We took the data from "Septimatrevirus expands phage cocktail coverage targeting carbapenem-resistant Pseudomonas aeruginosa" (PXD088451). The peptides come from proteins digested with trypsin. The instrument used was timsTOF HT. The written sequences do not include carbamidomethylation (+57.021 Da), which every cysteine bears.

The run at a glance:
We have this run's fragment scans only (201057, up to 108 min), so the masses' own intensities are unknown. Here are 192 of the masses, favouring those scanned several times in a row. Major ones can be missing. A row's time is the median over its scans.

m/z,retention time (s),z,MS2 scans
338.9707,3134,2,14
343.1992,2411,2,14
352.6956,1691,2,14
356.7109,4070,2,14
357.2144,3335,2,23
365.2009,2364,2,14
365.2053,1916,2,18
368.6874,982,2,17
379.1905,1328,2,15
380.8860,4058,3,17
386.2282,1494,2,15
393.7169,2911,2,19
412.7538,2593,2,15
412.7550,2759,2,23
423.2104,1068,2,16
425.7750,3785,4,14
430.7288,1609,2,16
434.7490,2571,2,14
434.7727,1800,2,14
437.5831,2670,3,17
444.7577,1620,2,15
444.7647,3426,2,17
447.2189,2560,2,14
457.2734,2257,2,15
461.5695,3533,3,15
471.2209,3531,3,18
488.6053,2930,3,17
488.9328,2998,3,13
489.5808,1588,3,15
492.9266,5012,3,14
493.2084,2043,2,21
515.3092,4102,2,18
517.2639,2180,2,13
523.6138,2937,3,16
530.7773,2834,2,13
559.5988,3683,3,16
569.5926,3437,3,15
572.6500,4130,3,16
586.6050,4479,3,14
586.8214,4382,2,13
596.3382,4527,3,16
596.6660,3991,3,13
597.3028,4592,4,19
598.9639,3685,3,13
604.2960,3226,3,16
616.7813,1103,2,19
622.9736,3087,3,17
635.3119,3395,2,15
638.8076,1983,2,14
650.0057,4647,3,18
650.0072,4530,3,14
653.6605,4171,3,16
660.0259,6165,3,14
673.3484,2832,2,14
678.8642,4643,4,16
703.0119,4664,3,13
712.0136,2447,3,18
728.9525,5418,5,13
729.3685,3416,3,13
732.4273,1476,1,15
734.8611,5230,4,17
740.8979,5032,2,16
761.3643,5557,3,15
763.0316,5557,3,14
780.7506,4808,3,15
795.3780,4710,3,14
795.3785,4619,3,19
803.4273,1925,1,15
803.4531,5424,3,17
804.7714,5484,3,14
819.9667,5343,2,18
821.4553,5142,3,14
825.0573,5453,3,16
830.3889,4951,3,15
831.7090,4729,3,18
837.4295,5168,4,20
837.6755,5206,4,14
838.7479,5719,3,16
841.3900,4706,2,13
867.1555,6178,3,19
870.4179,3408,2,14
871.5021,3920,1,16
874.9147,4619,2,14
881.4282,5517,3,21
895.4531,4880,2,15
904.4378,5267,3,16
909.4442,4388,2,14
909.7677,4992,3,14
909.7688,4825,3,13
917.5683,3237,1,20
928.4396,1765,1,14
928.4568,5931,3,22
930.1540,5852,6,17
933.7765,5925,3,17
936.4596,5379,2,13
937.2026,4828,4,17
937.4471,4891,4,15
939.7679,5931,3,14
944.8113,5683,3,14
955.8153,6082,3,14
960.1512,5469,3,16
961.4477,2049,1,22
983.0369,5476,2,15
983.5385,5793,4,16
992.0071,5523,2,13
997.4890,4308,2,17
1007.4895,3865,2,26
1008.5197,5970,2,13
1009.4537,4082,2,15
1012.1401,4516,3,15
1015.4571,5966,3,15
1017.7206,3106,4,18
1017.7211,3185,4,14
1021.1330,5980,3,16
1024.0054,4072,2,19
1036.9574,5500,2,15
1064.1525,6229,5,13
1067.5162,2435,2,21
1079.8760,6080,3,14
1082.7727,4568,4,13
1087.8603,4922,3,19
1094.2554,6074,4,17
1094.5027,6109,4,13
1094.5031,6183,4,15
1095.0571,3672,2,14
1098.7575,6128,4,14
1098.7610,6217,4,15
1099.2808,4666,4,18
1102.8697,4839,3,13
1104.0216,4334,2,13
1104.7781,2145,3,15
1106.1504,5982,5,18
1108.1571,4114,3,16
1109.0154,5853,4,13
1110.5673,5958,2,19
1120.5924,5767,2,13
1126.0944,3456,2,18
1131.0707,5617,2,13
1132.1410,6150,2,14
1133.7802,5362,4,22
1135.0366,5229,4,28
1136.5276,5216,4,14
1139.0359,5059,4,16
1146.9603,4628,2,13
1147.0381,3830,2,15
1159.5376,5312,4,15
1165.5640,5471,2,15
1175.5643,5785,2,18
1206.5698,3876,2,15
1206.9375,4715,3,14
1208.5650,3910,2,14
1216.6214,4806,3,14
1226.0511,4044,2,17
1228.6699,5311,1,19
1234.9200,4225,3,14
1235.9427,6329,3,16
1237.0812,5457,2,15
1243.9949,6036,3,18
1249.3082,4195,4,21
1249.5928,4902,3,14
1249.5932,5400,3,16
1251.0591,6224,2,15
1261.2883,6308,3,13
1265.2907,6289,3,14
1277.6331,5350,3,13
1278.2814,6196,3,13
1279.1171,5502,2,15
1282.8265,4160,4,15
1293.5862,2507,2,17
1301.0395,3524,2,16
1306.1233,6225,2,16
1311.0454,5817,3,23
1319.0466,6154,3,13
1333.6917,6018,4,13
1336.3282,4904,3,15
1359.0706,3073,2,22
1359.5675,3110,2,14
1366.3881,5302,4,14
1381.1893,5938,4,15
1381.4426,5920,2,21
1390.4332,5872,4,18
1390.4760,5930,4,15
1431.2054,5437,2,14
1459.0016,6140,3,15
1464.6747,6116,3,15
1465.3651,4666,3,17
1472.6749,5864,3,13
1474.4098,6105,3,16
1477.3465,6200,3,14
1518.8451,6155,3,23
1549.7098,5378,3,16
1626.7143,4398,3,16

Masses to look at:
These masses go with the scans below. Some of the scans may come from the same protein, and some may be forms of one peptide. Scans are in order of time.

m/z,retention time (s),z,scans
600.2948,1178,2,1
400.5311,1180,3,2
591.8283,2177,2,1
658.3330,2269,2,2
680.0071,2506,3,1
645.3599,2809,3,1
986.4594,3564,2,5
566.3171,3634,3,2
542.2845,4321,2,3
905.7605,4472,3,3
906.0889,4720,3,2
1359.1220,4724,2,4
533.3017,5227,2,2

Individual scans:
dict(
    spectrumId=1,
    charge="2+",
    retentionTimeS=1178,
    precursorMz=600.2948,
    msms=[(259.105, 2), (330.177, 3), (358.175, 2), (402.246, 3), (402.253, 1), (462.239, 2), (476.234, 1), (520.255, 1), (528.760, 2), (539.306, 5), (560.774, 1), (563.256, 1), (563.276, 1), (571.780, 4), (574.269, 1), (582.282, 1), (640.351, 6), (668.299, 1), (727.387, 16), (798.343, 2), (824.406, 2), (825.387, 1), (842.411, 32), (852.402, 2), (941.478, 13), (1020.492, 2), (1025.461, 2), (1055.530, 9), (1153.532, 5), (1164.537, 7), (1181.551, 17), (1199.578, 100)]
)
Ranking: {"GSNVDSTHQVR": "firm"}
Fragment assignments: [(402.246, "y3"), (539.306, "y4"), (640.351, "y5"), (727.387, "y6"), (842.411, "y7"), (941.478, "y8"), (1055.530, "y9"), (571.780, "y10(2+)"), (259.105, "b3"), (358.175, "b4"), (798.343, "b8"), (1025.461, "b10"), (824.406, "y7-H2O"), (825.387, "y7-NH3"), (462.239, "y8-H2O(2+)"), (563.276, "y10-NH3(2+)"), (330.177, "a4"), (1199.578, "precursor")]

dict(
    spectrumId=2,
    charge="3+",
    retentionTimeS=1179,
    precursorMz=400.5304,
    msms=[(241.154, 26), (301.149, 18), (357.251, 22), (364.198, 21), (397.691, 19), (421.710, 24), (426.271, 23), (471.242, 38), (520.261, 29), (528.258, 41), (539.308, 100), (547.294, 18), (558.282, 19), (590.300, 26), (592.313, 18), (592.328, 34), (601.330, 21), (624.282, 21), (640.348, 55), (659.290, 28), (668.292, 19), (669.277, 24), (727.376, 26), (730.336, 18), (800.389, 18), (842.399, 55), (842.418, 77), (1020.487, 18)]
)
The same neutral mass as scan 1, in a different charge state and at about the same time. The peaks in common include scan 1's y4, y5, y6 and y7.
Ranking: {"GSNVDSTHQVR": "firm"}
Fragment assignments: [(539.308, "y4"), (640.348, "y5"), (727.376, "y6"), (364.198, "y6(2+)"), (842.418, "y7"), (421.710, "y7(2+)"), (471.242, "y8(2+)"), (528.258, "y9(2+)"), (301.149, "internal SNV")]

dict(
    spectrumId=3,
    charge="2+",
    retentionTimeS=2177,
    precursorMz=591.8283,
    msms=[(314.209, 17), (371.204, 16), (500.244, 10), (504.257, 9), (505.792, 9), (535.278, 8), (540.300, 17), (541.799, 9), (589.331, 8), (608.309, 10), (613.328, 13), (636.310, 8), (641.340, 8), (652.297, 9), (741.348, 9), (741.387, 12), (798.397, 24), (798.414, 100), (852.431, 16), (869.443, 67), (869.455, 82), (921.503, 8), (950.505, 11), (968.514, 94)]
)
Ranking: {"TLVAGQLEHSK": "firm"}
Fragment assignments: [(371.204, "y3"), (500.244, "y4"), (613.328, "y5"), (741.387, "y6"), (798.414, "y7"), (869.443, "y8"), (968.514, "y9"), (314.209, "b3"), (852.431, "y8-NH3"), (950.505, "y9-H2O")]

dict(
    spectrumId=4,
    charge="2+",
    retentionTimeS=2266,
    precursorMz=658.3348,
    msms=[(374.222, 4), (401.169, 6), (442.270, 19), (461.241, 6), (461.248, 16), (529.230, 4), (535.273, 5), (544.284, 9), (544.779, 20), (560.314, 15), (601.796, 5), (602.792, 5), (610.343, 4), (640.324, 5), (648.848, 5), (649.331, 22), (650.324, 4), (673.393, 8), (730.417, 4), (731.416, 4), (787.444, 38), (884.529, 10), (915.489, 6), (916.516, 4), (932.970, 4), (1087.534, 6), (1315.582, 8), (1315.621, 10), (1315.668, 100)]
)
Ranking: {"LDN[Deamidated]GQGGLVSAQR": "good"}
Fragment assignments: [(461.248, "y4"), (560.314, "y5"), (673.393, "y6"), (730.417, "y7"), (787.444, "y8"), (915.489, "y9"), (1087.534, "y11"), (544.284, "y11(2+)"), (601.796, "y12(2+)"), (401.169, "b4"), (529.230, "b5"), (535.273, "y11-H2O(2+)"), (649.331, "precursor-H2O(2+)"), (1315.668, "precursor")]

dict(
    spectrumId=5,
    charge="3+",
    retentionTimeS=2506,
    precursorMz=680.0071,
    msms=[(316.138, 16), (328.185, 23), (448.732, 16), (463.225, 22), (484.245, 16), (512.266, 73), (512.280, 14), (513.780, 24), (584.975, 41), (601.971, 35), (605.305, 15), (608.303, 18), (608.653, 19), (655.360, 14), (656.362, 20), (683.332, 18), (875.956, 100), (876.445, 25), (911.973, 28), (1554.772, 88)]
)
Ranking: {"TDAPVPEHPAPPSSPASPQR": "good"}
Fragment assignments: [(655.360, "y6"), (328.185, "y6(2+)"), (512.266, "y10(2+)"), (1554.772, "y15"), (875.956, "y17(2+)"), (484.245, "b5"), (605.305, "b12(2+)"), (683.332, "b14-H2O(2+)")]

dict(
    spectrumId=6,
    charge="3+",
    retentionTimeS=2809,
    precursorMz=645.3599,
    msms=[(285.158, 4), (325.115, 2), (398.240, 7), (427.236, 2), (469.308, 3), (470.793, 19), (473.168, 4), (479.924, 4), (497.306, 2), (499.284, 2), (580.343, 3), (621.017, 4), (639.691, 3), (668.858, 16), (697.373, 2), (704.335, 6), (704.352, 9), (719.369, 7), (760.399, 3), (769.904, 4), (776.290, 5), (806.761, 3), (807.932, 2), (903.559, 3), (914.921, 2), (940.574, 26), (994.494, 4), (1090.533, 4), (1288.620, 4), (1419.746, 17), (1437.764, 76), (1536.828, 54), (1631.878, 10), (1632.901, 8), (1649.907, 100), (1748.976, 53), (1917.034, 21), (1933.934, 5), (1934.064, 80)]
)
Ranking: {"GQVLVTGHSDNRPIATLR": "good"}
Fragment assignments: [(940.574, "y8"), (470.793, "y8(2+)"), (668.858, "y12(2+)"), (1437.764, "y13"), (719.369, "y13(2+)"), (1536.828, "y14"), (1649.907, "y15"), (1748.976, "y16"), (285.158, "b3"), (398.240, "b4"), (497.306, "b5"), (994.494, "b10"), (1419.746, "y13-H2O"), (760.399, "y14-NH3(2+)"), (1631.878, "y15-H2O"), (1632.901, "y15-NH3"), (580.343, "b6-H2O"), (1090.533, "b11-H2O"), (639.691, "precursor-NH3(3+)"), (1934.064, "precursor")]

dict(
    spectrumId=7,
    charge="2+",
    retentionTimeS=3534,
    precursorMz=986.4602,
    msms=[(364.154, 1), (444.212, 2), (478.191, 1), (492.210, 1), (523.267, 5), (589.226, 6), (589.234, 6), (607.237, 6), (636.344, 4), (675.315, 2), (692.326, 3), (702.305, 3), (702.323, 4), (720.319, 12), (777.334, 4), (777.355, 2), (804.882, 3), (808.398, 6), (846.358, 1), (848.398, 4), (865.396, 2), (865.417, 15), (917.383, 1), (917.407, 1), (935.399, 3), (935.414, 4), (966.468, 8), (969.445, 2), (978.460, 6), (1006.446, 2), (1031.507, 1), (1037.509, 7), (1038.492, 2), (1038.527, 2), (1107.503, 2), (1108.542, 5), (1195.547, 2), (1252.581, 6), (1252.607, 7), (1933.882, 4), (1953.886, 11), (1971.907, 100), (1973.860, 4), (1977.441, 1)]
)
Ranking: {"EFSQDIGSAATGGDLGYAGR": "firm"}
Fragment assignments: [(523.267, "y5"), (636.344, "y6"), (808.398, "y8"), (865.417, "y9"), (966.468, "y10"), (1037.509, "y11"), (1108.542, "y12"), (1195.547, "y13"), (1252.581, "y14"), (804.882, "y17(2+)"), (848.398, "y18(2+)"), (364.154, "b3"), (492.210, "b4"), (607.237, "b5"), (720.319, "b6"), (777.334, "b7"), (935.414, "b9"), (1006.446, "b10"), (1107.503, "b11"), (589.226, "b5-H2O"), (702.305, "b6-H2O"), (846.358, "b8-H2O"), (917.407, "b9-H2O"), (692.326, "a6"), (978.460, "a10"), (1971.907, "precursor"), (444.212, "internal SQDI")]

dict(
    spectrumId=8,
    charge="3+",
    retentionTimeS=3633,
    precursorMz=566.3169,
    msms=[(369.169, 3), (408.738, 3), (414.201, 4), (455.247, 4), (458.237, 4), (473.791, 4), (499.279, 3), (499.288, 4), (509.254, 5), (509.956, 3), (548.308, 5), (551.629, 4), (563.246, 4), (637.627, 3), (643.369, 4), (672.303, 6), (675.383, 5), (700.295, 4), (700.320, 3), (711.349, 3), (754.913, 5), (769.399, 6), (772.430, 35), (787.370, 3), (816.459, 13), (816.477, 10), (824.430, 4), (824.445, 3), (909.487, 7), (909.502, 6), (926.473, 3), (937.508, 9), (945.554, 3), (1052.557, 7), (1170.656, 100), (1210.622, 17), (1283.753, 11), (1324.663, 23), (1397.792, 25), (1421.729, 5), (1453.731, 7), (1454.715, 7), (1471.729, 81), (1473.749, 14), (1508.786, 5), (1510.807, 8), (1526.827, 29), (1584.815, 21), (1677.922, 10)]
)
Ranking: {"GLENIPEKPCVILSK": "good"}
Fragment assignments: [(816.459, "y7"), (408.738, "y7(2+)"), (1170.656, "y10"), (1283.753, "y11"), (1397.792, "y12"), (1526.827, "y13"), (414.201, "b4"), (1508.786, "y13-H2O"), (754.913, "y13-H2O(2+)"), (711.349, "internal PEKPCV")]
Apparently also in the isolation window: LLFNDSVHPTITGQR (3+), giving y6 675.383, b8 926.473, y11 1210.622, y12 1324.663, y13 1471.729, y14 1584.815

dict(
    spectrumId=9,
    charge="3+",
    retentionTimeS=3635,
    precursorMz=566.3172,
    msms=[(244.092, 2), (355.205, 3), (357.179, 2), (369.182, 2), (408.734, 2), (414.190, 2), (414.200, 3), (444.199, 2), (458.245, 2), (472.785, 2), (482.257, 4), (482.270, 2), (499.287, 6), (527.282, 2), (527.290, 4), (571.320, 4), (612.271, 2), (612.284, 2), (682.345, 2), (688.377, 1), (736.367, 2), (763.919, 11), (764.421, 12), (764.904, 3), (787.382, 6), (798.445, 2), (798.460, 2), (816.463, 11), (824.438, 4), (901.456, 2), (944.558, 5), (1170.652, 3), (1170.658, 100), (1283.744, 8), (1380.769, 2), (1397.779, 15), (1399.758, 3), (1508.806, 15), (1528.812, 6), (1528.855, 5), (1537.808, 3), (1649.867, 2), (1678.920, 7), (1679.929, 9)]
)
The same precursor as scan 8 and at about the same time. Shared peaks include that scan's b4, y7, y7(2+), y10, y11 and y12.
Ranking: {"GLENIPEKPCVILSK": "good"}
Fragment assignments: [(816.463, "y7"), (408.734, "y7(2+)"), (944.558, "y8"), (472.785, "y8(2+)"), (1170.658, "y10"), (1283.744, "y11"), (1397.779, "y12"), (763.919, "y13(2+)"), (414.200, "b4"), (527.282, "b5"), (798.460, "y7-H2O"), (1380.769, "y12-NH3"), (1508.806, "y13-H2O"), (499.287, "a5"), (244.092, "internal EN"), (357.179, "internal LEN"), (612.284, "internal PEKPC"), (764.421, "y13(2+) M+1")]

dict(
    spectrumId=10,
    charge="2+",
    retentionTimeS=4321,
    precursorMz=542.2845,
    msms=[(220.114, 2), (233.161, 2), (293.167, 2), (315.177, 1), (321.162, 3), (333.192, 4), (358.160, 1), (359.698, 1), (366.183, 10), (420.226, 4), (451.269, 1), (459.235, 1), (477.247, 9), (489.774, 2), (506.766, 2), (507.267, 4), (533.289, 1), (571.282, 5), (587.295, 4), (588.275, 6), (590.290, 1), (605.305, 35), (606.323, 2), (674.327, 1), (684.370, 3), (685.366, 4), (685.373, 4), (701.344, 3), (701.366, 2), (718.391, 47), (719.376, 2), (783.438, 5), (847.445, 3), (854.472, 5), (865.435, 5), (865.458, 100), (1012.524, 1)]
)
Ranking: {"AFFLQGSWK": "firm"}
Fragment assignments: [(333.192, "y2"), (420.226, "y3"), (477.247, "y4"), (605.305, "y5"), (718.391, "y6"), (359.698, "y6(2+)"), (865.458, "y7"), (1012.524, "y8"), (506.766, "y8(2+)"), (366.183, "b3"), (459.235, "y4-H2O"), (587.295, "y5-H2O"), (588.275, "y5-NH3"), (701.366, "y6-NH3"), (847.445, "y7-H2O")]

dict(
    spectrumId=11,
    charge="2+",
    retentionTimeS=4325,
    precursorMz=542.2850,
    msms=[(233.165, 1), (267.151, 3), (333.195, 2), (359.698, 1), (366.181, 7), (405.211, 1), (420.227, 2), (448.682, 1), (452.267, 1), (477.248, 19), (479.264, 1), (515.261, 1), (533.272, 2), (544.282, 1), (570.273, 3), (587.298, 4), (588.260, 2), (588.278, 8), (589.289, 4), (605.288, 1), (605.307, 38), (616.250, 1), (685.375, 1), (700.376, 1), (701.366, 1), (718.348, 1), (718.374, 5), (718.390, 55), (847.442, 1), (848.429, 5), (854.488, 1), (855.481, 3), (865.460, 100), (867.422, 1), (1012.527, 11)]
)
Same precursor as scan 10 and at about the same time. Recurring here: scan 10's y2, y3, y4, y5, y6, y6(2+), y7 and y8.
Ranking: {"AFFLQGSWK": "firm"}
Fragment assignments: [(333.195, "y2"), (420.227, "y3"), (477.248, "y4"), (605.307, "y5"), (718.390, "y6"), (359.698, "y6(2+)"), (865.460, "y7"), (1012.527, "y8"), (366.181, "b3"), (479.264, "b4"), (587.298, "y5-H2O"), (588.278, "y5-NH3"), (700.376, "y6-H2O"), (701.366, "y6-NH3"), (847.442, "y7-H2O"), (848.429, "y7-NH3"), (533.272, "precursor-H2O(2+)")]

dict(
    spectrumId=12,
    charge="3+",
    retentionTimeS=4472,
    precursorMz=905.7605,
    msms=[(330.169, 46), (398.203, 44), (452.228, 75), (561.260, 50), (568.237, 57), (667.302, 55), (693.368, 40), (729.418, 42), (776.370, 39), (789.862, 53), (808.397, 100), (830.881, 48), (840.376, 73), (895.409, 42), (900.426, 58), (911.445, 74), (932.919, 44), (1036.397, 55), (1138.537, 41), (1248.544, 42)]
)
Ranking: {"NGAAYDGSGDQVLTDITQTDLQYNR": "good"}
Fragment assignments: [(452.228, "y3"), (693.368, "y5"), (808.397, "y6"), (1138.537, "y9"), (1036.397, "b11"), (1248.544, "b13"), (561.260, "y9-NH3(2+)")]

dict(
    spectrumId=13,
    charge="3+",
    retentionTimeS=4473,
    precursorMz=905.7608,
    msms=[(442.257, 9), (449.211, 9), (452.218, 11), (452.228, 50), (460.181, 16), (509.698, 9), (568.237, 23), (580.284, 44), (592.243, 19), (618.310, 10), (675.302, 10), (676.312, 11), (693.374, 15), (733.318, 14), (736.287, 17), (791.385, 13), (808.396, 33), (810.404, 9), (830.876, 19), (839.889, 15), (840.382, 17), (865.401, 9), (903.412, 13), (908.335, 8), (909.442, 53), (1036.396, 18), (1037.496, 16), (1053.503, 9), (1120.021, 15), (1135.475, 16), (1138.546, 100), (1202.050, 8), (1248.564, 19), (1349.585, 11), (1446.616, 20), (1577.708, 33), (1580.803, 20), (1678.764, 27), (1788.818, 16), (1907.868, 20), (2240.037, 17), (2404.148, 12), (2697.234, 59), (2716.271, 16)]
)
Same precursor as scan 12 and at about the same time. Recurring here: that scan's b11, b13, y3, y5, y6 and y9.
Ranking: {"NGAAYDGSGDQVLTDITQTDLQYNR": "firm"}
Fragment assignments: [(452.228, "y3"), (580.284, "y4"), (693.374, "y5"), (808.396, "y6"), (909.442, "y7"), (1037.496, "y8"), (1138.546, "y9"), (1580.803, "y13"), (1120.021, "y20(2+)"), (592.243, "b6"), (736.287, "b8"), (908.335, "b10"), (1036.396, "b11"), (1135.475, "b12"), (1248.564, "b13"), (1349.585, "b14"), (1577.708, "b16"), (1678.764, "b17"), (1907.868, "b19"), (1053.503, "y19-H2O(2+)"), (460.181, "b5-NH3"), (1446.616, "b15-H2O"), (1788.818, "b18-H2O")]

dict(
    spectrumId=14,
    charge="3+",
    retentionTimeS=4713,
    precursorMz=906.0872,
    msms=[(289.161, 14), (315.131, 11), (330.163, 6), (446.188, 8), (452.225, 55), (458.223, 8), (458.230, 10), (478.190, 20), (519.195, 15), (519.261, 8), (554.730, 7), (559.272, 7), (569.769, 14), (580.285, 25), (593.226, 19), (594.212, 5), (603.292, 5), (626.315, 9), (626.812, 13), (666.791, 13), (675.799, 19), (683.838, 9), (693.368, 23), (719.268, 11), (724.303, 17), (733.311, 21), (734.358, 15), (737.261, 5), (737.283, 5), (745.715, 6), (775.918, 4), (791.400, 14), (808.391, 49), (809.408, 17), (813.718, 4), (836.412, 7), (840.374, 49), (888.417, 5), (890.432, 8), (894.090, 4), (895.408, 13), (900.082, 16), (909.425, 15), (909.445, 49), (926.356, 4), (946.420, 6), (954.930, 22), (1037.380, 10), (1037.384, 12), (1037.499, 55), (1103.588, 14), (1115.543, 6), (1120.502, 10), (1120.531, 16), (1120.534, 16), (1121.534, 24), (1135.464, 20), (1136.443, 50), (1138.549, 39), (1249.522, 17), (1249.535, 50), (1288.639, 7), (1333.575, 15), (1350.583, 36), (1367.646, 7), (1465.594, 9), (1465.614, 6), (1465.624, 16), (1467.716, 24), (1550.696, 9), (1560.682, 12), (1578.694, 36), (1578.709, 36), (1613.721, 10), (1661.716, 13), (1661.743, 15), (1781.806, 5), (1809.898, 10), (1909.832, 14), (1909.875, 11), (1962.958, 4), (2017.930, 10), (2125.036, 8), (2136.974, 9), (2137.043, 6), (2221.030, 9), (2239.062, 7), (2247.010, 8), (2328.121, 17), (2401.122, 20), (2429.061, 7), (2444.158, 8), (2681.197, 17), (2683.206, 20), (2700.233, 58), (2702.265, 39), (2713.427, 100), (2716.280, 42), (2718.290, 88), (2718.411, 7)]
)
Compared with scan 13, the neutral mass is about 0.98 Da heavier. Recurring here: scan 13's y3, y4, y5, y6, y7, y8 and y9. Shifted by that mass: that scan's b6 to 593.226, b8 to 737.283, b11 to 1037.380, b12 to 1136.443, b13 to 1249.535.
Ranking: {"N[Deamidated]GAAYDGSGDQVLTDITQTDLQYNR": "firm"}
Fragment assignments: [(289.161, "y2"), (452.225, "y3"), (580.285, "y4"), (693.368, "y5"), (808.391, "y6"), (909.445, "y7"), (1037.499, "y8"), (519.261, "y8(2+)"), (1138.549, "y9"), (569.769, "y9(2+)"), (626.315, "y10(2+)"), (683.838, "y11(2+)"), (1467.716, "y12"), (734.358, "y12(2+)"), (2239.062, "y20"), (315.131, "b4"), (478.190, "b5"), (593.226, "b6"), (737.283, "b8"), (1037.380, "b11"), (1136.443, "b12"), (1249.535, "b13"), (1350.583, "b14"), (1465.614, "b15"), (1578.694, "b16"), (2136.974, "b21"), (1120.534, "y9-H2O"), (1121.534, "y9-NH3"), (1962.958, "y17-NH3"), (2221.030, "y20-H2O"), (719.268, "b8-H2O"), (1333.575, "b14-NH3"), (1560.682, "b16-H2O"), (1661.716, "b17-H2O"), (2247.010, "b22-H2O"), (1550.696, "a16"), (900.082, "precursor-H2O(3+)"), (446.188, "internal TQTD"), (458.223, "internal DITQ"), (626.812, "y10(2+) M+1")]

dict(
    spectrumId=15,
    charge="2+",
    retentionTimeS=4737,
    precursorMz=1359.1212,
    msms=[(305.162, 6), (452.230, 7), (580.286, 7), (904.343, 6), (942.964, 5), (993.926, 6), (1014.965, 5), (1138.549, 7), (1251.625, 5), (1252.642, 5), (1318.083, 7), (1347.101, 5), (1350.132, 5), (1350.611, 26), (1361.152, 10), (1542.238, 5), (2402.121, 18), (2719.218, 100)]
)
Ranking: {"N[Deamidated]GAAYDGSGDQVLTDITQTDLQYNR picked at isotope +1": "tentative"}
Fragment assignments: [(452.230, "y3"), (580.286, "y4"), (1138.549, "y9"), (1251.625, "y10"), (2402.121, "y21"), (1350.132, "precursor-NH3(2+)")]

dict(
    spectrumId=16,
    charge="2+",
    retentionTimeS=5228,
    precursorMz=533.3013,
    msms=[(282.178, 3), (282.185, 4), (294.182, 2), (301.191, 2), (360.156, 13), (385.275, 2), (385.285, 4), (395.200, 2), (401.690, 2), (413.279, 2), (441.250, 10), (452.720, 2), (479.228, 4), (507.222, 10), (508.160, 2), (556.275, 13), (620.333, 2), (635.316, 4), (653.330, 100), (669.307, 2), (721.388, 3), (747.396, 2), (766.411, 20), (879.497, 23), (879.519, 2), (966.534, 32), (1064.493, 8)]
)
Ranking: {"VSIIPDFFK": "firm"}
Fragment assignments: [(294.182, "y2"), (441.250, "y3"), (556.275, "y4"), (653.330, "y5"), (766.411, "y6"), (879.497, "y7"), (966.534, "y8"), (413.279, "b4"), (635.316, "y5-H2O"), (282.178, "b3-H2O"), (360.156, "internal PDF"), (507.222, "internal PDFF")]

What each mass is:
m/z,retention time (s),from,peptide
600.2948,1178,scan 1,GSNVDSTHQVR
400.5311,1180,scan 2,GSNVDSTHQVR
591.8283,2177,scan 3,TLVAGQLEHSK
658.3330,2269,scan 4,LDN[Deamidated]GQGGLVSAQR
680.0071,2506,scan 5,TDAPVPEHPAPPSSPASPQR
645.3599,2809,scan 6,GQVLVTGHSDNRPIATLR
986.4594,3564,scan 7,EFSQDIGSAATGGDLGYAGR
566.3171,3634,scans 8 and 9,GLENIPEKPCVILSK
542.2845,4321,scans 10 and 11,AFFLQGSWK
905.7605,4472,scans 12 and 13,NGAAYDGSGDQVLTDITQTDLQYNR
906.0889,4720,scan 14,N[Deamidated]GAAYDGSGDQVLTDITQTDLQYNR
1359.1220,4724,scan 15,N[Deamidated]GAAYDGSGDQVLTDITQTDLQYNR picked at isotope +1 (uncertain)
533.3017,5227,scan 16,VSIIPDFFK